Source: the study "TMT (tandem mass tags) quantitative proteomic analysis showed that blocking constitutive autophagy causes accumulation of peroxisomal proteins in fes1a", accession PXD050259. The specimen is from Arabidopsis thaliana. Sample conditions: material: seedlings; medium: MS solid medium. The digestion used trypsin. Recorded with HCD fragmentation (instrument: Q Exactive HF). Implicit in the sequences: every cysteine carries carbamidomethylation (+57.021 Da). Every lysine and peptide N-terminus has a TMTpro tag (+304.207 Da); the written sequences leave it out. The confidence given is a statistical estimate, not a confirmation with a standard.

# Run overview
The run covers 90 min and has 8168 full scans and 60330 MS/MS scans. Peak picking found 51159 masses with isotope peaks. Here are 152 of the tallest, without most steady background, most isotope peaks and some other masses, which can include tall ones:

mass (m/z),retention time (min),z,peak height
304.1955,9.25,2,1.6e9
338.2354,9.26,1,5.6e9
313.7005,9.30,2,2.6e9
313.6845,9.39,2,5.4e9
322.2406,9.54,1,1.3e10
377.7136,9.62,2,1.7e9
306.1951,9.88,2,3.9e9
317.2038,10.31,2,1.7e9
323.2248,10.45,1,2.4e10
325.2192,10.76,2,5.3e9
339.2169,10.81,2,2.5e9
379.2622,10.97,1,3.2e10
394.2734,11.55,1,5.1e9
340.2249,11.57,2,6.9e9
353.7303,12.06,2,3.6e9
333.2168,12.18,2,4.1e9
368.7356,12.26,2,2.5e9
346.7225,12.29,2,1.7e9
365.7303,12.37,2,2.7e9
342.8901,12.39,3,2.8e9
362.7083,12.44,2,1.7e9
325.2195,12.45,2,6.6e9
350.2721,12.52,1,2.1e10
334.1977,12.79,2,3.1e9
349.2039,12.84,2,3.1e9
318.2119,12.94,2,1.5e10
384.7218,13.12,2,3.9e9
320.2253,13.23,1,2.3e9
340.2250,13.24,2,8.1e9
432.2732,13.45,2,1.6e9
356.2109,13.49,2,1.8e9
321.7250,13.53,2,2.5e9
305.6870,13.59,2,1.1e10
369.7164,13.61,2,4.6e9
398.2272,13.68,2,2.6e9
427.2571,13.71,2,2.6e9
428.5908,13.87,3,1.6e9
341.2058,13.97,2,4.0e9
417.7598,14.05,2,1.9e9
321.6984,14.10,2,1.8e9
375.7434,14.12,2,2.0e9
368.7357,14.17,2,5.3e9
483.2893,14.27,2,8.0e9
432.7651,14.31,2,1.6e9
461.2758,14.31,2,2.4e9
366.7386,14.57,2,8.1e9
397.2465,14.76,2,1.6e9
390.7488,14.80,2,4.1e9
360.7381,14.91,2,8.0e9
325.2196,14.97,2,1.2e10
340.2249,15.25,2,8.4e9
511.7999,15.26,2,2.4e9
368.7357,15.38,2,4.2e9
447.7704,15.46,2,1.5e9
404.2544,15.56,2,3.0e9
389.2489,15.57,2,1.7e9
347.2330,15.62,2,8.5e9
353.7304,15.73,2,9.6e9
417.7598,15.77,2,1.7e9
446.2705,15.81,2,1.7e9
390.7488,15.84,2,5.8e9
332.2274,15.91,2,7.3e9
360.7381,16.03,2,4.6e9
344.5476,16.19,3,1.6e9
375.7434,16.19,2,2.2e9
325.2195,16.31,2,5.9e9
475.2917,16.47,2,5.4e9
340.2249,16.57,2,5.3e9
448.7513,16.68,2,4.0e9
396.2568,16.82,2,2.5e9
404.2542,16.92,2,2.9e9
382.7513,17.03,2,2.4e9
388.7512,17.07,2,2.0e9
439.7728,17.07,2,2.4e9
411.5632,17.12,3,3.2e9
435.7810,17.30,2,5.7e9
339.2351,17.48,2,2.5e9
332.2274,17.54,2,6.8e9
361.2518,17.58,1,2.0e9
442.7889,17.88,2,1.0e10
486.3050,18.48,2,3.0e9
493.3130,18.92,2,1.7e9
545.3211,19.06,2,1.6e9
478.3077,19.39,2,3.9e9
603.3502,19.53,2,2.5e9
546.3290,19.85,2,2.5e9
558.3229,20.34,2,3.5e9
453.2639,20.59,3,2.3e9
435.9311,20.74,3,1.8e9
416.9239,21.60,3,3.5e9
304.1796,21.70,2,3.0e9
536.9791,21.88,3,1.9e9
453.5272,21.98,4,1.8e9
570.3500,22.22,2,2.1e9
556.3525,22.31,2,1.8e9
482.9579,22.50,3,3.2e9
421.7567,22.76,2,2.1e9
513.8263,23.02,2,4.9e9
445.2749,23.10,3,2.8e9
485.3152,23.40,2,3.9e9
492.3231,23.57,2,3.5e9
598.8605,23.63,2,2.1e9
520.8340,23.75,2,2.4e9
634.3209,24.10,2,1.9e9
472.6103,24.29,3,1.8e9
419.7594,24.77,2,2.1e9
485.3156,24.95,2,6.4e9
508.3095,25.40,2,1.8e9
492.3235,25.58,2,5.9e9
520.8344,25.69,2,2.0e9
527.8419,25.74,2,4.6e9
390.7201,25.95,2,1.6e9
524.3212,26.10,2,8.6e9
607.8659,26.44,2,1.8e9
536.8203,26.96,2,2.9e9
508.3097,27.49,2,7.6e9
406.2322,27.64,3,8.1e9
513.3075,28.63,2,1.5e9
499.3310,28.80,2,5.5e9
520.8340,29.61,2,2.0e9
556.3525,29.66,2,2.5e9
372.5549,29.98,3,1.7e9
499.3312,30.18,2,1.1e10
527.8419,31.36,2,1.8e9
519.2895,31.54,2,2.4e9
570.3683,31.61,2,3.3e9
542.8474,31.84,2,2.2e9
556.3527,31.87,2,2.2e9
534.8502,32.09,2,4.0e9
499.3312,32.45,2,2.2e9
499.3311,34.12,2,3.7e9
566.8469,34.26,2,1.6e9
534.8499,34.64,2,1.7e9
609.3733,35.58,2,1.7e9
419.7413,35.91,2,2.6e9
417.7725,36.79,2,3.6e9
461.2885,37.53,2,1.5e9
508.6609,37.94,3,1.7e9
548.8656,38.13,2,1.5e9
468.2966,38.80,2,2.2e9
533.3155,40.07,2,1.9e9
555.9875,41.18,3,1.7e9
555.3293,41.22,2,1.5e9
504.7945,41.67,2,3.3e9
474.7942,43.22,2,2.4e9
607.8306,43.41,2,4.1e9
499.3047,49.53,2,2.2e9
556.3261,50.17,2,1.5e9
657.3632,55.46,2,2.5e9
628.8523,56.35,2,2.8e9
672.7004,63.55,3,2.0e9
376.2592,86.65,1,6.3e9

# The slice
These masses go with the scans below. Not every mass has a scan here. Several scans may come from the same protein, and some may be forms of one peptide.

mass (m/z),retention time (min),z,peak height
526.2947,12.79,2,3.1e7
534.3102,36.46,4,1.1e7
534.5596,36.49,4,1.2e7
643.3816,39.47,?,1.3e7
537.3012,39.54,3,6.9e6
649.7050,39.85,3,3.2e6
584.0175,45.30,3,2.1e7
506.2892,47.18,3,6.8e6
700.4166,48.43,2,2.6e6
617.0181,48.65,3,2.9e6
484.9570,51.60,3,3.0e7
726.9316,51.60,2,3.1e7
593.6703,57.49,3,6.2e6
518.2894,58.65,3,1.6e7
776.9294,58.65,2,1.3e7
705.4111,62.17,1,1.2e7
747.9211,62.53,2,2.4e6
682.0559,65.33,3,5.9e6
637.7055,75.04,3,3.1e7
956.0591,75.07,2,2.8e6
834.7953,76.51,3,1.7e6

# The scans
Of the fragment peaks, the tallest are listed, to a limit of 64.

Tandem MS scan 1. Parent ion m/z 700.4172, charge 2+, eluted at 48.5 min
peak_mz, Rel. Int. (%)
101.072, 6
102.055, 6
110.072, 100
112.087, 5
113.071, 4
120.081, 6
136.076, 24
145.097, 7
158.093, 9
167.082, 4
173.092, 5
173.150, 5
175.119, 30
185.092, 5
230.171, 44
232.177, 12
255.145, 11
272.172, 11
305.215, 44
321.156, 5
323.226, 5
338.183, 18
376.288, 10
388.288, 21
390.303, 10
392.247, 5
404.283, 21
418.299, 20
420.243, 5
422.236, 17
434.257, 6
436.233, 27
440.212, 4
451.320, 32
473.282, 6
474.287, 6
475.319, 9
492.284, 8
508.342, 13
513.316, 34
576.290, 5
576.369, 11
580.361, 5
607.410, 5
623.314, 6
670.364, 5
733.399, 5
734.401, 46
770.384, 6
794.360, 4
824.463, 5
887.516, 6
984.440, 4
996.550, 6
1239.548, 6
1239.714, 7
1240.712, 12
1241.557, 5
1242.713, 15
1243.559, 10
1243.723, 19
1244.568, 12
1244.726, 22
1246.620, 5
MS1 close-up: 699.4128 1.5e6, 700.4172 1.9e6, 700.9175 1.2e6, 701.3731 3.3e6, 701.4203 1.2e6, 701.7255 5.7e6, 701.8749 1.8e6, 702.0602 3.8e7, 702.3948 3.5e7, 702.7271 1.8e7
Assigned peaks: 175.119: y1, 272.172: y2, 513.316: y4, 824.463: y7, 996.550: y9, 404.283: b1, 475.319: b2, 576.369: b3, 887.516: b6, 158.093: y1-NH3, 255.145: y2-NH3, 376.288: a1, 101.072: imm(Q), 112.087: imm(R-NH3), 305.215: tag ion
Ranked matches:
1) VATPVDQIPR (0.99)

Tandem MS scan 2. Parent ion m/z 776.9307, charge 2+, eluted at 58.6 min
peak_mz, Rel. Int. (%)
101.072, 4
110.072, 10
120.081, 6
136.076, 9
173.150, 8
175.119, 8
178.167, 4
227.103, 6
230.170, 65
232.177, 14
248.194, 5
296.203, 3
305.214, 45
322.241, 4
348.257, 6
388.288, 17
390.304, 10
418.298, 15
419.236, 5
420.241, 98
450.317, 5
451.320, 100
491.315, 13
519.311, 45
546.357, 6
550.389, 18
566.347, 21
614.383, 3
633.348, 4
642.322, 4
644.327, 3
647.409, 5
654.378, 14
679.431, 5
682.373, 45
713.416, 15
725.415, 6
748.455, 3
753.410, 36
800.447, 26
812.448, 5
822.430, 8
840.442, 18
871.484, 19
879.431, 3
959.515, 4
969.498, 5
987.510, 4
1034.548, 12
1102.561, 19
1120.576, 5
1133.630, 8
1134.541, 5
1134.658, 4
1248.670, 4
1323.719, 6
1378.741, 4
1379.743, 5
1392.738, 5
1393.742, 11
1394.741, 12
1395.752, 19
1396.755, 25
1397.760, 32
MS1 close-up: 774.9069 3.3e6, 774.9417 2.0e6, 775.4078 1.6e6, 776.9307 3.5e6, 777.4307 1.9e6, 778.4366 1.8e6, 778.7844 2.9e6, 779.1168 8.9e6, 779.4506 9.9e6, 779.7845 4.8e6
Assigned peaks: 451.320: y1, 566.347: y2, 713.416: y3, 800.447: y4, 871.484: y5, 1034.548: y6, 420.241: b1, 519.311: b2, 682.373: b3, 753.410: b4, 840.442: b5, 987.510: b6, 822.430: b5-H2O, 969.498: b6-H2O, 491.315: a2, 654.378: a3, 725.415: a4, 812.448: a5, 959.515: a6, 120.081: imm(F), 136.076: imm(Y), 305.214: tag ion
Ranked matches:
1) DVYASFDK (0.99)

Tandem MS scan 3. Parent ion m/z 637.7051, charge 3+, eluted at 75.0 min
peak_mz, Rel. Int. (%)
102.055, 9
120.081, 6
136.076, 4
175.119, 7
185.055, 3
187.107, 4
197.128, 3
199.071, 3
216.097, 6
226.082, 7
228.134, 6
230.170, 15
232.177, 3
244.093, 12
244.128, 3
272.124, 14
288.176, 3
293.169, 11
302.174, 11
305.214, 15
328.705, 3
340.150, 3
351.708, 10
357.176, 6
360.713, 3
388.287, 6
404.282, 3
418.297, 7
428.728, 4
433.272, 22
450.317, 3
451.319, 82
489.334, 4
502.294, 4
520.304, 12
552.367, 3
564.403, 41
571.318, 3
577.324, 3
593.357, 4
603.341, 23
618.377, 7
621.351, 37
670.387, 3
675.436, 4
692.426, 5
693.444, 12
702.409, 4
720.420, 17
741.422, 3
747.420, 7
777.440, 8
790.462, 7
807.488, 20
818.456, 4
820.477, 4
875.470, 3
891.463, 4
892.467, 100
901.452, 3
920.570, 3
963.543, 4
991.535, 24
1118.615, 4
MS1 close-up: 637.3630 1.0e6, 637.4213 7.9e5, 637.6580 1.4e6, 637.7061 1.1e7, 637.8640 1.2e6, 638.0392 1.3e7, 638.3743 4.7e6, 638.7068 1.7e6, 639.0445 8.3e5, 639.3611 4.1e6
Assigned peaks: 451.319: y1, 564.403: y2, 693.444: y3, 807.488: y4, 920.570: y5, 433.272: b1, 520.304: b2, 621.351: b3, 720.420: b4, 777.440: b5, 892.467: b6, 991.535: b7, 675.436: y3-H2O, 790.462: y4-NH3, 502.294: b2-H2O, 603.341: b3-H2O, 702.409: b4-H2O, 593.357: a3, 692.426: a4, 963.543: a7, 216.097: internal NE-CO, 226.082: internal NE-H2O, 228.134: internal IN, 244.093: internal NE, 272.124: internal VGD, 357.176: internal INE, 102.055: imm(E), 305.214: tag ion
Ranked matches:
1) QSTVGDVINELK (0.99)

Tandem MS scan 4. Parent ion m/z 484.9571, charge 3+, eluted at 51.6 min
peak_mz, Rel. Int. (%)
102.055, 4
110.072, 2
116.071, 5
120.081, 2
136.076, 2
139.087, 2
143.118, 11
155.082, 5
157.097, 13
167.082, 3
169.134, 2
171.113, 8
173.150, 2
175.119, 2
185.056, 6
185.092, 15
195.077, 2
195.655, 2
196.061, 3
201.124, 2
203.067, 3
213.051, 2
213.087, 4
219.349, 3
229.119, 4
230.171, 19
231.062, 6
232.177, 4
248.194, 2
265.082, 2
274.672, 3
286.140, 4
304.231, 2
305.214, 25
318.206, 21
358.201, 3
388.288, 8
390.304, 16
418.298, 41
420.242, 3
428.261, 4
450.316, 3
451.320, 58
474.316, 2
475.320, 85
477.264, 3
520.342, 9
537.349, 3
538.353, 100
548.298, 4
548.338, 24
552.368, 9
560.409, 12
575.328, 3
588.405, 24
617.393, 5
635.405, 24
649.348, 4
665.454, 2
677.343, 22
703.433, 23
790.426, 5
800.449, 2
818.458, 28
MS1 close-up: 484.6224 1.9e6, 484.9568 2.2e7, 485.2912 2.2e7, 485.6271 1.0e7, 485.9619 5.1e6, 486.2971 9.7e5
Assigned peaks: 451.320: y1, 538.353: y2, 635.405: y3, 318.206: y3 2+, 418.298: b1, 475.320: b2, 588.405: b3, 703.433: b4, 818.458: b5, 520.342: y2-H2O, 617.393: y3-H2O, 800.449: b5-H2O, 390.304: a1, 560.409: a3, 143.118: internal GL-CO, 157.097: internal PS-CO, 167.082: internal PS-H2O, 171.113: internal GL, 185.092: internal PS, 201.124: internal LD-CO, 203.067: internal DD-CO, 213.087: internal DP, 229.119: internal LD, 231.062: internal DD, 286.140: internal GLD, 305.214: tag ion
Ranked matches:
1) LGLDDPSK (0.99)

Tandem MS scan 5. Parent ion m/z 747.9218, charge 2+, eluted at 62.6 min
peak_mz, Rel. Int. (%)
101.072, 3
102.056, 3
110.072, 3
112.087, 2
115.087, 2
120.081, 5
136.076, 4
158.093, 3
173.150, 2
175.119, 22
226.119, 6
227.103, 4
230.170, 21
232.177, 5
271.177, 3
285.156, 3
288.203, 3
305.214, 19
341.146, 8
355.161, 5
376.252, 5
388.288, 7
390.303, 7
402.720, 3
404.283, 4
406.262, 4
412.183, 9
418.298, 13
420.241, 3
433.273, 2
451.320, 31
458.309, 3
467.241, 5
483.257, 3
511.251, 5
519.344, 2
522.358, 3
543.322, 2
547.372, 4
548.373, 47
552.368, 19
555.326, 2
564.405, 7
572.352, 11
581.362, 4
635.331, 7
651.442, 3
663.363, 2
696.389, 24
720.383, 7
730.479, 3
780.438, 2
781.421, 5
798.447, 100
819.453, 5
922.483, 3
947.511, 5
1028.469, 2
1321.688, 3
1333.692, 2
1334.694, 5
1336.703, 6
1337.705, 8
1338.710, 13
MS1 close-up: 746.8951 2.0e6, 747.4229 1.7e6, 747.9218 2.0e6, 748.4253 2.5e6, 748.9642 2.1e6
Assigned peaks: 175.119: y1, 288.203: y2, 458.309: y4, 572.352: y5, 798.447: y7, 418.298: b1, 581.362: b2, 696.389: b3, 922.483: b5, 158.093: y1-NH3, 271.177: y2-NH3, 555.326: y5-NH3, 780.438: y7-H2O, 781.421: y7-NH3, 390.303: a1, 285.156: internal NAV, 341.146: internal PEN, 412.183: internal PENA, 511.251: internal PENAV, 102.056: imm(E), 112.087: imm(R-NH3), 136.076: imm(Y), 305.214: tag ion
Ranked matches:
1) LYDPENAVLR at M+1 (0.99)

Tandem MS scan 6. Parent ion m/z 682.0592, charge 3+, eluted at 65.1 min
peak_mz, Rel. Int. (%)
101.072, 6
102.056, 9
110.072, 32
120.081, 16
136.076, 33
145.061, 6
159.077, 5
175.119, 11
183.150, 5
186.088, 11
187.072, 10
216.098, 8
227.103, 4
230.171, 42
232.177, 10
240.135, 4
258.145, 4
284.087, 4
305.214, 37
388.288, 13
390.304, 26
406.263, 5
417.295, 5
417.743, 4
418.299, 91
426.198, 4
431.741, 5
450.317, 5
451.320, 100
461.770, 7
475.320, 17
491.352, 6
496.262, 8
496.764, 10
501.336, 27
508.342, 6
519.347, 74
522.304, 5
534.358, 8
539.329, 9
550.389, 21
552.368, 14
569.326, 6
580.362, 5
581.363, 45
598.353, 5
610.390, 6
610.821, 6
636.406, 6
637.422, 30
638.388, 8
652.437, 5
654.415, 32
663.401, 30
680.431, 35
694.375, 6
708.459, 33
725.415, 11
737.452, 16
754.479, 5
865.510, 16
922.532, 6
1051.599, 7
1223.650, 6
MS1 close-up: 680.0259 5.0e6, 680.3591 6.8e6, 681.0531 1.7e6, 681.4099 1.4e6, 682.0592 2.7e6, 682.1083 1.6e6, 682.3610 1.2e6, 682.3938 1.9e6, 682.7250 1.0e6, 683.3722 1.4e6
Assigned peaks: 451.320: y1, 550.389: y2, 637.422: y3, 708.459: y4, 418.299: b1, 581.363: b2, 680.431: b3, 737.452: b4, 865.510: b5, 922.532: b6, 390.304: a1, 652.437: a3, 159.077: internal AS, 186.088: internal GQ, 187.072: internal GE, 240.135: internal ASV-H2O, 258.145: internal ASV, 101.072: imm(Q), 102.056: imm(E), 136.076: imm(Y), 305.214: tag ion
Ranked matches:
1) IYVGQGEN[Deamidated]GIASVK (0.85)

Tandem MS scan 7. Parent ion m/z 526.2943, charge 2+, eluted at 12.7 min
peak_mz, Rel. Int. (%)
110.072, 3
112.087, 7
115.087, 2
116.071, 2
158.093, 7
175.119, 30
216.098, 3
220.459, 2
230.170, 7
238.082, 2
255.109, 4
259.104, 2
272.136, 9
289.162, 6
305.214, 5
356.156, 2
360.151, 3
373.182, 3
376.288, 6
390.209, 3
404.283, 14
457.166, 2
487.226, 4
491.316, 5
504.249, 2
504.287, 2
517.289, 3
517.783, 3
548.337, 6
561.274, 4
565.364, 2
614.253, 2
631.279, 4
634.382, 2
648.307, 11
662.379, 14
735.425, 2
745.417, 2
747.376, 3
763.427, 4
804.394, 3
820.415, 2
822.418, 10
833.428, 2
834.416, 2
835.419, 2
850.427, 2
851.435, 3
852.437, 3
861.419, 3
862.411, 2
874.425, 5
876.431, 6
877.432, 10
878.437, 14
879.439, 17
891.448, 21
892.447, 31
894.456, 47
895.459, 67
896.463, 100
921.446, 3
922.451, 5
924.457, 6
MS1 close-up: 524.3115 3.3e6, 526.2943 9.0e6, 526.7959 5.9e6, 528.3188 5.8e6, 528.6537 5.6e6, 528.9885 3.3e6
Assigned peaks: 175.119: y1, 289.162: y2, 390.209: y3, 504.249: y4, 561.274: y5, 648.307: y6, 404.283: b1, 491.316: b2, 548.337: b3, 662.379: b4, 763.427: b5, 158.093: y1-NH3, 272.136: y2-NH3, 373.182: y3-NH3, 487.226: y4-NH3, 631.279: y6-NH3, 745.417: b5-H2O, 376.288: a1, 634.382: a4, 517.289: precursor-H2O 2+, 517.783: precursor-NH3 2+, 259.104: internal SGN, 360.151: internal SGNT, 112.087: imm(R-NH3), 305.214: tag ion
Ranked matches:
1) VSGNTNR (0.99)

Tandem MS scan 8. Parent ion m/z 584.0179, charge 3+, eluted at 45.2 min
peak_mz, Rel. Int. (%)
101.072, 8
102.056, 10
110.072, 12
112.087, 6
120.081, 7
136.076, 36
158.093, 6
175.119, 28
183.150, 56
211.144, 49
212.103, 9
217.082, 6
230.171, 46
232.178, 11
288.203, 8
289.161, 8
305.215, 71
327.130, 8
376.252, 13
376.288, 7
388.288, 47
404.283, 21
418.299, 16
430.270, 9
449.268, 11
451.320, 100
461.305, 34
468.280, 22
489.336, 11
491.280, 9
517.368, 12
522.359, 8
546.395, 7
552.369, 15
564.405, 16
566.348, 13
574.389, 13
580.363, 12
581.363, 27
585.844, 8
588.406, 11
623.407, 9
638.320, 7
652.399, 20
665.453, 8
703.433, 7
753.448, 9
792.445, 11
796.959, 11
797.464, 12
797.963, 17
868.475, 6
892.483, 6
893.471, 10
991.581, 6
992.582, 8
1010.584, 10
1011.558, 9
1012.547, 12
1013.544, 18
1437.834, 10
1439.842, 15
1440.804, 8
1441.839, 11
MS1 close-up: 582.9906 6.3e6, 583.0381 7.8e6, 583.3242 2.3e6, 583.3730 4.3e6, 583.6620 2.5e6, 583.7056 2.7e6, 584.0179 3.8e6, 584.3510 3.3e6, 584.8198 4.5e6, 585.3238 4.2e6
Assigned peaks: 451.320: y1, 580.363: y2, 792.445: y4, 376.252: b1, 489.336: b2, 588.406: b3, 703.433: b4, 430.270: b5 2+, 585.844: b8 2+, 102.056: imm(E), 112.087: imm(R-NH3), 305.215: tag ion
Ranked matches:
1) ALVDRVPDEK (0.99)

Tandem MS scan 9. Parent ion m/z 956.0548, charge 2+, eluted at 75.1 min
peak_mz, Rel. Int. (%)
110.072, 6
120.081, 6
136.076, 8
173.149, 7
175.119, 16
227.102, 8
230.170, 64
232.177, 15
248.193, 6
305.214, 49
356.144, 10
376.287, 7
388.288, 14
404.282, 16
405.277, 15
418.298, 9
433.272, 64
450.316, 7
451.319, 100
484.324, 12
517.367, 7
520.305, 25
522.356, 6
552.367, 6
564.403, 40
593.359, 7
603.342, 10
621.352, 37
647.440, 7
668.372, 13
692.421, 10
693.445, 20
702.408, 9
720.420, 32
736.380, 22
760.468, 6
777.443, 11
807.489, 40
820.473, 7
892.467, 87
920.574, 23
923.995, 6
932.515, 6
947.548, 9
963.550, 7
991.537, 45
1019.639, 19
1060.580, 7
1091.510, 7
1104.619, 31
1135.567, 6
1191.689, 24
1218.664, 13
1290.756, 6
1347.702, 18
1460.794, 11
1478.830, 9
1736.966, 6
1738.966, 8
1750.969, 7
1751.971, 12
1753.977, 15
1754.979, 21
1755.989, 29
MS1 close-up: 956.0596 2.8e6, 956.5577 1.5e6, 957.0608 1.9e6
Same neutral mass as scan 3, at another charge and at about the same time. Recurring here: that scan's b5, b6, b7, y1, y2, y3, y4 and y5.
Assigned peaks: 451.319: y1, 564.403: y2, 693.445: y3, 807.489: y4, 920.574: y5, 1019.639: y6, 1191.689: y8, 1290.756: y9, 1478.830: y11, 433.272: b1, 520.305: b2, 621.352: b3, 720.420: b4, 777.443: b5, 892.467: b6, 991.537: b7, 1104.619: b8, 1218.664: b9, 1347.702: b10, 1460.794: b11, 603.342: b3-H2O, 702.408: b4-H2O, 405.277: a1, 593.359: a3, 692.421: a4, 947.548: precursor-NH3 2+, 305.214: tag ion
Ranked matches:
1) QSTVGDVINELK (0.99)

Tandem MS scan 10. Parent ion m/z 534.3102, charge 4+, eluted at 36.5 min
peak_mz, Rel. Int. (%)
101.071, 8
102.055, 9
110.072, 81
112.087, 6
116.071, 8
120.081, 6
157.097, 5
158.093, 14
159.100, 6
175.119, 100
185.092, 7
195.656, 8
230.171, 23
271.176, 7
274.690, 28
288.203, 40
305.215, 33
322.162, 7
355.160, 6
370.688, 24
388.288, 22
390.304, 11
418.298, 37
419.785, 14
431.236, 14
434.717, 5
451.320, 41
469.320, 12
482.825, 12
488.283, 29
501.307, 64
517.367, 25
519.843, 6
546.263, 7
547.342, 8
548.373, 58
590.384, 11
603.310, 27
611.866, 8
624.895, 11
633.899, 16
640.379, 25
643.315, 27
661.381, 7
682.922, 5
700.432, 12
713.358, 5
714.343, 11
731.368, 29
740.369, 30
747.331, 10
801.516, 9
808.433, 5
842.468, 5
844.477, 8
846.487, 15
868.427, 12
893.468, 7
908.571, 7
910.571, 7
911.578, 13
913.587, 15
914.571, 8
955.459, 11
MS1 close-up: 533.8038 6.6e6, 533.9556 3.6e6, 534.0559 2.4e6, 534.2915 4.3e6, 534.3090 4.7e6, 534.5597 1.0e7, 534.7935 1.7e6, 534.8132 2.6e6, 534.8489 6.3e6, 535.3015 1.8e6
Assigned peaks: 175.119: y1, 288.203: y2, 488.283: y4, 603.310: y5, 731.368: y6, 868.427: y7, 434.717: y7 2+, 955.459: y8, 419.785: b2 2+, 469.320: b3 2+, 590.384: b5 2+, 633.899: b6 2+, 158.093: y1-NH3, 271.176: y2-NH3, 713.358: y6-H2O, 714.343: y6-NH3, 624.895: b6-H2O 2+, 101.071: imm(Q), 102.055: imm(E), 110.072: imm(H), 112.087: imm(R-NH3), 305.215: tag ion
Ranked matches:
1) TKVELSHQDAELR (0.99)

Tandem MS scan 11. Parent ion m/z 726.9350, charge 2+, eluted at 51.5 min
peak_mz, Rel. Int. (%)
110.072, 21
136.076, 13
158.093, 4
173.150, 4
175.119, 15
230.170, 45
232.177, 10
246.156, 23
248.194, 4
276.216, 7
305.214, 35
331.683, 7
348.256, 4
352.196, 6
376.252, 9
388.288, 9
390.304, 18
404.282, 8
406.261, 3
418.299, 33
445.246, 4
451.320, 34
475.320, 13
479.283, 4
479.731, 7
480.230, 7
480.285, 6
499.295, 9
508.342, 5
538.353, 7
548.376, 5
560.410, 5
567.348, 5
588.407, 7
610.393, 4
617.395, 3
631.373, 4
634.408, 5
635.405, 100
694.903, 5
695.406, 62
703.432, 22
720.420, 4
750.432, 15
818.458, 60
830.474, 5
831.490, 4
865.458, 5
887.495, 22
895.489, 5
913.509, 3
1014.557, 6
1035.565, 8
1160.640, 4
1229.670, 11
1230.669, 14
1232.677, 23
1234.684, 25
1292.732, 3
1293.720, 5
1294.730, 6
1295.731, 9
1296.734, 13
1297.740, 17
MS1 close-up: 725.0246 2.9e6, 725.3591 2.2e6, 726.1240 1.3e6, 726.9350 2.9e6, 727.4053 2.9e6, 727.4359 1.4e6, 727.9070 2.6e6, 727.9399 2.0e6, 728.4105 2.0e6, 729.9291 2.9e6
Same neutral mass as scan 4, at another charge and at about the same time. Shared peaks include scan 4's b1, b2, b3, b4, b5, y1, y2 and y3.
Assigned peaks: 451.320: y1, 538.353: y2, 635.405: y3, 750.432: y4, 865.458: y5, 1035.565: y7, 418.299: b1, 475.320: b2, 588.407: b3, 703.432: b4, 818.458: b5, 617.395: y3-H2O, 390.304: a1, 560.410: a3, 305.214: tag ion
Ranked matches:
1) LGLDDPSK (0.99)

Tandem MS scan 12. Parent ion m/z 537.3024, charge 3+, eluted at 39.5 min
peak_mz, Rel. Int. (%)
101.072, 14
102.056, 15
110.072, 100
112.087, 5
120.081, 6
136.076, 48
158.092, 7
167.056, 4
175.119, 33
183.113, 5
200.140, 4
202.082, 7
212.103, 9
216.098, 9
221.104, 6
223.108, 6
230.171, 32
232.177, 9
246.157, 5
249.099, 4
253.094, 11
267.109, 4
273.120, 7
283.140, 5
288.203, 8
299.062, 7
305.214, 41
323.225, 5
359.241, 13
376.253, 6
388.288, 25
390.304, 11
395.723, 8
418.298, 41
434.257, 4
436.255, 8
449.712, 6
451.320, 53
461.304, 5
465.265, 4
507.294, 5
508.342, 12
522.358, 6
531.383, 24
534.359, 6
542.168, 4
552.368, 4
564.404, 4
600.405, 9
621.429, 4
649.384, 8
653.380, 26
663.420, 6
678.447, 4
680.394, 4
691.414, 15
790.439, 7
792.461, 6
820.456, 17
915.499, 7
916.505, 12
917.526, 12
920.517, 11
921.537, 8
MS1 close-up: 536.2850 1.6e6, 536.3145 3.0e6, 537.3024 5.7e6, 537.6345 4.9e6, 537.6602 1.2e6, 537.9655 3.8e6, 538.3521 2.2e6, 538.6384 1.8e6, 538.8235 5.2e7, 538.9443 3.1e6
Assigned peaks: 451.320: y1, 653.380: y3, 790.439: y4, 395.723: y4 2+, 418.298: b1, 531.383: b2, 691.414: b3, 820.456: b4, 390.304: a1, 663.420: a3, 792.461: a4, 542.168: internal CEHD, 102.056: imm(E), 110.072: imm(H), 305.214: tag ion
Ranked matches:
1) LLCEHDSK (0.99)

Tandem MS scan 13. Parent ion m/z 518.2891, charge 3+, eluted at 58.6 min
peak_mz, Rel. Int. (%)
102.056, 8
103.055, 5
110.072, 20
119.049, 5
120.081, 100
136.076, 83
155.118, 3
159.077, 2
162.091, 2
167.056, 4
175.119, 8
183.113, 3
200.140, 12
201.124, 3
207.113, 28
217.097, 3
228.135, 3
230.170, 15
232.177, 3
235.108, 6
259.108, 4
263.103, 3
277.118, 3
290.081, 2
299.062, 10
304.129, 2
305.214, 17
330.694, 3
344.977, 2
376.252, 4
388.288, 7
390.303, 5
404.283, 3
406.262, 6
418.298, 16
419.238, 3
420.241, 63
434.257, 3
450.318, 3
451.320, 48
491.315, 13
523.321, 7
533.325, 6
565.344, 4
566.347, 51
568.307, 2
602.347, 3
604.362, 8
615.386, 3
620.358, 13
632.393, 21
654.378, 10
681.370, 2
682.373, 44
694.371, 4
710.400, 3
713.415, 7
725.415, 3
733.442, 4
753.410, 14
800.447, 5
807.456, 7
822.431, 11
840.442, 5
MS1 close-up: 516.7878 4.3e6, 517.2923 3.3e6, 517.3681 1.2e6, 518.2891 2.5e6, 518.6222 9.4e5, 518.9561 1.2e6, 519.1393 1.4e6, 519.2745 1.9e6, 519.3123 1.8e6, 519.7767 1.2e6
The same neutral mass as scan 2, in a different charge state and at about the same time. Recurring here: scan 2's b1, b3, b4, b5, y1, y2, y3 and y4.
Assigned peaks: 451.320: y1, 566.347: y2, 713.415: y3, 800.447: y4, 420.241: b1, 682.373: b3, 753.410: b4, 840.442: b5, 822.431: b5-H2O, 491.315: a2, 654.378: a3, 725.415: a4, 159.077: internal AS, 207.113: internal YA-CO, 235.108: internal YA, 263.103: internal FD, 120.081: imm(F), 136.076: imm(Y), 305.214: tag ion
Ranked matches:
1) DVYASFDK (0.99)

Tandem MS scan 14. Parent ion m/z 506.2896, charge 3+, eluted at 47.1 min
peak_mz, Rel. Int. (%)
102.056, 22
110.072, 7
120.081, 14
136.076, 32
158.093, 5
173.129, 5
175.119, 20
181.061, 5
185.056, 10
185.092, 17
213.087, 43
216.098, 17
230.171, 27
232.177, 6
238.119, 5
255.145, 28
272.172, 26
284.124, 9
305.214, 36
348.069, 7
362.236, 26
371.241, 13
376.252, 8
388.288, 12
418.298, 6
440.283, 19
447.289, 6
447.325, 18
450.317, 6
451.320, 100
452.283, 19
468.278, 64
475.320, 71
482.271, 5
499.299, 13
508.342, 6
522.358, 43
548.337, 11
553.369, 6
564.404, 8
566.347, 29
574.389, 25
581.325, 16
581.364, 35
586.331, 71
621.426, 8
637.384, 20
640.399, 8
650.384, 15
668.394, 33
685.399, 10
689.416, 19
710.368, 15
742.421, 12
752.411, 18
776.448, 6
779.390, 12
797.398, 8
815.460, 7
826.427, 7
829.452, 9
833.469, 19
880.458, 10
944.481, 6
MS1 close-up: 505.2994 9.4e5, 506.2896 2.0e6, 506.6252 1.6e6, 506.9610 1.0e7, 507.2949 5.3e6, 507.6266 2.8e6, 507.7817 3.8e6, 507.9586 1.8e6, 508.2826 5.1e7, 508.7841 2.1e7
Assigned peaks: 451.320: y1, 566.347: y2, 637.384: y3, 752.411: y4, 468.278: b1, 581.364: b2, 668.394: b3, 548.337: y2-H2O, 650.384: b3-H2O, 440.283: a1, 553.369: a2, 640.399: a3, 284.124: internal PDA, 136.076: imm(Y), 305.214: tag ion
Ranked matches:
1) YLSPDADK (0.99)

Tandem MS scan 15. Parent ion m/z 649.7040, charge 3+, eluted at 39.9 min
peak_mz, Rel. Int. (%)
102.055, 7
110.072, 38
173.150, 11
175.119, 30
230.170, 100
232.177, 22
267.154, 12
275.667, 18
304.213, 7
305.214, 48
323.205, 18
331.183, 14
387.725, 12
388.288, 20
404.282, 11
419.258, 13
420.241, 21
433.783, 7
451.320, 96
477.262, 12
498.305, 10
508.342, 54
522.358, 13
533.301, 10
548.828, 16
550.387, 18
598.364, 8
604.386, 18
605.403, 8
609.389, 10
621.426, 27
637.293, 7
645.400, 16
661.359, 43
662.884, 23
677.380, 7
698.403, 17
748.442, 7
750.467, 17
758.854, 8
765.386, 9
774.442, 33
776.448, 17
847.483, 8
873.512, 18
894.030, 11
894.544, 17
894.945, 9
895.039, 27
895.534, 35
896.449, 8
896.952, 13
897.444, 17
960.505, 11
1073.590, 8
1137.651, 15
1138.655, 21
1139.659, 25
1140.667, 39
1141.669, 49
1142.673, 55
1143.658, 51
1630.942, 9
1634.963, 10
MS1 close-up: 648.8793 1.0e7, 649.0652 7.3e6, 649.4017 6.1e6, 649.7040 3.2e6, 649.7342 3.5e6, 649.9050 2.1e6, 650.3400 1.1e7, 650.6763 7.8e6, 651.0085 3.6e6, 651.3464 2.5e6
Assigned peaks: 451.320: y1, 508.342: y2, 645.400: y3, 323.205: y3 2+, 387.725: y4 2+, 960.505: y6, 1073.590: y7, 419.258: b1, 533.301: b2, 661.359: b3, 774.442: b4, 873.512: b5, 698.403: y10-H2O 2+, 102.055: imm(E), 110.072: imm(H), 305.214: tag ion
Ranked matches:
1) NNQLVLGEEHGK at M+1 (0.99)

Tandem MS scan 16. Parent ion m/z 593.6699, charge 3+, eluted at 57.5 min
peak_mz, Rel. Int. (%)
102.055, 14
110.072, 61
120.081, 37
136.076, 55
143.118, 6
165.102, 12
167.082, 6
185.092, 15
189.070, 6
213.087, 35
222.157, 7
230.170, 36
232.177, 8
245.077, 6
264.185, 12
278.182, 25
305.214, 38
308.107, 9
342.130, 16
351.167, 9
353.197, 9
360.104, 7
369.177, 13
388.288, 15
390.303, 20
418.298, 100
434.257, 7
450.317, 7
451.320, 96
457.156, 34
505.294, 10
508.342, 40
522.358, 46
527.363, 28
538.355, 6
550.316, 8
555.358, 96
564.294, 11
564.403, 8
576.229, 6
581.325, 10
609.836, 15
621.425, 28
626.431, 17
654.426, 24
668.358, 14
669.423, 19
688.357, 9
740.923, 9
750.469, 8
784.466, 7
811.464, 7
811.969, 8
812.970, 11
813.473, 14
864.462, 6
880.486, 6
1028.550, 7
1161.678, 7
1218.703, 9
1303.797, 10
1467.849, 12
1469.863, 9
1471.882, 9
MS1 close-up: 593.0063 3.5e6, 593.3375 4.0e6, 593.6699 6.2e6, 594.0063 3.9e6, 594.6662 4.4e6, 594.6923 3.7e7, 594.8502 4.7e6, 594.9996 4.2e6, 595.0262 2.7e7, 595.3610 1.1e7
Assigned peaks: 451.320: y1, 522.358: y2, 669.423: y3, 418.298: b1, 555.358: b2, 278.182: b2 2+, 654.426: b3, 390.303: a1, 527.363: a2, 626.431: a3, 185.092: internal PD-CO, 213.087: internal PD, 245.077: internal DE, 342.130: internal PDE, 360.104: internal DED, 457.156: internal PDED, 102.055: imm(E), 110.072: imm(H), 120.081: imm(F), 305.214: tag ion
Ranked matches:
1) LHVPDEDFAK (0.99)

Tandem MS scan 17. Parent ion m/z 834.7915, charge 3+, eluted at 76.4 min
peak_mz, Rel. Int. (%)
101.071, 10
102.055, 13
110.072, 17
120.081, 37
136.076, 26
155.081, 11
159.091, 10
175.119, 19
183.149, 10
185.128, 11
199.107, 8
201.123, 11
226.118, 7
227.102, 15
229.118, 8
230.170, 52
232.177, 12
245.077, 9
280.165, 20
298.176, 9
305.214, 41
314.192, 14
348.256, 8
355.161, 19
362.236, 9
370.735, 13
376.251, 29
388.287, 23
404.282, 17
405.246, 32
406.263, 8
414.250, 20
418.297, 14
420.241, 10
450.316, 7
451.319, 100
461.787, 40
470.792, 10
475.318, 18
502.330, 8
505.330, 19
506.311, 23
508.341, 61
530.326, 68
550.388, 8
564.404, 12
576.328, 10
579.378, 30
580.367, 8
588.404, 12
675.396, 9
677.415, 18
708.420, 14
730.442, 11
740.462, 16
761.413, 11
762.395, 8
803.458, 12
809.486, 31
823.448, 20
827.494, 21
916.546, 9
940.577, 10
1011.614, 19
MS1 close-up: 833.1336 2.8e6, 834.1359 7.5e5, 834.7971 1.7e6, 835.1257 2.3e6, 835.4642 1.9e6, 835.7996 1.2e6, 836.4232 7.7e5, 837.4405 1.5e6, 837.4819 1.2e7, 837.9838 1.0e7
Assigned peaks: no assignments
Ranked matches: unknown

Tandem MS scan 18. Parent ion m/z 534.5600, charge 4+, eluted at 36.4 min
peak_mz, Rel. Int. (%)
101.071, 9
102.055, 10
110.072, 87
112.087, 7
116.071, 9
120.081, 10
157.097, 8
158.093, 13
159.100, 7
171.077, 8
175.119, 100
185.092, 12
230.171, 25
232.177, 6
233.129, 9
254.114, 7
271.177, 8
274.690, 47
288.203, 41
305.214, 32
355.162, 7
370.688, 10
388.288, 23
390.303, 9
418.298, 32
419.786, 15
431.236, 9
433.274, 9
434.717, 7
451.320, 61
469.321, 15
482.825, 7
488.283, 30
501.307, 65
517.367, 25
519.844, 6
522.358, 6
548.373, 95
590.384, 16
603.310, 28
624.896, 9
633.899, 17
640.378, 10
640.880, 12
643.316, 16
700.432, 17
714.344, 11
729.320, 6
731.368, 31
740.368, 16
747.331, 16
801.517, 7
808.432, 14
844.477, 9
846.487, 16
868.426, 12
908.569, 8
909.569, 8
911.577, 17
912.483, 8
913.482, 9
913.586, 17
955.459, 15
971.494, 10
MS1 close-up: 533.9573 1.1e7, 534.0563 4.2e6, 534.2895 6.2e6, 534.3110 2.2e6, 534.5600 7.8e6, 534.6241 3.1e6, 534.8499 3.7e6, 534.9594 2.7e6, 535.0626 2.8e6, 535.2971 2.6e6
Assigned peaks: 175.119: y1, 288.203: y2, 488.283: y4, 603.310: y5, 731.368: y6, 868.426: y7, 434.717: y7 2+, 955.459: y8, 419.786: b2 2+, 469.321: b3 2+, 590.384: b5 2+, 633.899: b6 2+, 158.093: y1-NH3, 271.177: y2-NH3, 714.344: y6-NH3, 624.896: b6-H2O 2+, 101.071: imm(Q), 102.055: imm(E), 110.072: imm(H), 112.087: imm(R-NH3), 305.214: tag ion
Ranked matches:
1) TKVELSHQDAELR at M+1 (0.99)

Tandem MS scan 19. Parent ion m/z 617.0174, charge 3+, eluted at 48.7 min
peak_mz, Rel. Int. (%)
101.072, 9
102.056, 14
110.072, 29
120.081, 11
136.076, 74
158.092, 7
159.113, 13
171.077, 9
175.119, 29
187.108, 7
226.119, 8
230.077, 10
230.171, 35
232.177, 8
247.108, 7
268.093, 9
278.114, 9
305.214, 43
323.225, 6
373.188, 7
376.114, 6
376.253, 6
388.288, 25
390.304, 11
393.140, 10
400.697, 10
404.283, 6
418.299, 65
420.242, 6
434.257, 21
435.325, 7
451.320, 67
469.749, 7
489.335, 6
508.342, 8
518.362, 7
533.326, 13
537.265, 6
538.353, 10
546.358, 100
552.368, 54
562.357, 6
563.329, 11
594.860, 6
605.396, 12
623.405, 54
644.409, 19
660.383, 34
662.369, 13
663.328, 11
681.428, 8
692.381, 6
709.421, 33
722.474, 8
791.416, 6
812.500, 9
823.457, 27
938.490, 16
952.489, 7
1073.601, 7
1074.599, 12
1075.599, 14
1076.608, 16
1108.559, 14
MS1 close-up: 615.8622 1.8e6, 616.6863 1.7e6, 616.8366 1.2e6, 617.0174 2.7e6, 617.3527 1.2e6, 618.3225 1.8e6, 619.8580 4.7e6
Assigned peaks: 451.320: y1, 552.368: y2, 623.405: y3, 722.474: y4, 418.299: b1, 546.358: b2, 709.421: b3, 823.457: b4, 938.490: b5, 605.396: y3-H2O, 1108.559: b7-H2O, 390.304: a1, 518.362: a2, 681.428: a3, 159.113: internal SV-CO, 187.108: internal SV, 230.077: internal ND, 278.114: internal YN, 393.140: internal YND, 101.072: imm(Q), 136.076: imm(Y), 305.214: tag ion
Ranked matches:
1) LQYNDTSVATK at M+1 (0.99)

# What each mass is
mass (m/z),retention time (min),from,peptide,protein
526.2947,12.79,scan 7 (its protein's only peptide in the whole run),VSGNTNR,JAL20 (rests on one peptide)
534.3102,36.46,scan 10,TKVELSHQDAELR,UBP13
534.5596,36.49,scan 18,TKVELSHQDAELR at M+1,UBP13
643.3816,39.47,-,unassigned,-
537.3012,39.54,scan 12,LLCEHDSK,PMRT15
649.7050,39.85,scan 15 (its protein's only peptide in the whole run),NNQLVLGEEHGK at M+1,JAL20 (rests on one peptide)
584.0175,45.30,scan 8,ALVDRVPDEK,PMRT15
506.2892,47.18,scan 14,YLSPDADK,UBP13
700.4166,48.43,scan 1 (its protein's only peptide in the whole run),VATPVDQIPR,KNAT5 (rests on one peptide)
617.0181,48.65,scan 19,LQYNDTSVATK at M+1,UBP13 (or a close relative)
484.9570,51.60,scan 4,LGLDDPSK,UBP13 (or a close relative)
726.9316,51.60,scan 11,LGLDDPSK,UBP13 (or a close relative)
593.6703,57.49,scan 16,LHVPDEDFAK,UBP13
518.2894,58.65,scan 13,DVYASFDK,UBP13 (or a close relative)
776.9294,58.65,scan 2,DVYASFDK,UBP13 (or a close relative)
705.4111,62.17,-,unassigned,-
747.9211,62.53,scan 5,LYDPENAVLR at M+1,UBP13
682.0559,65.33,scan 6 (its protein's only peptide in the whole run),IYVGQGEN[Deamidated]GIASVK,JAL20 (rests on one peptide)
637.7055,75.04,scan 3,QSTVGDVINELK,UBP13 (or a close relative)
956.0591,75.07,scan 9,QSTVGDVINELK,UBP13 (or a close relative)
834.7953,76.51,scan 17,unassigned,-

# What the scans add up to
- Scans 2, 3, 4, 5, 9, 10, 11, 13, 14, 16, 18 and 19: 8 peptides of Ubiquitin C-terminal hydrolase 13 (UBP13, Q84WU2). These scans cover residues 252-262, 344-351, 425-432, 697-706, 837-844, 924-948 and 1039-1048 of its 1115 residues. 4 of the peptides could also come from a close relative.
- Scans 6, 7 and 15: 3 peptides of Jacalin-related lectin 20 (JAL20, O80998). These scans cover residues 234-240, 328-341 and 347-358 of its 449 residues.
- Scans 8 and 12: 2 peptides of Protein arginine N-methyltransferase 1.5 (PMRT15, Q8GWT4). These scans cover residues 187-194 and 350-359 of its 642 residues.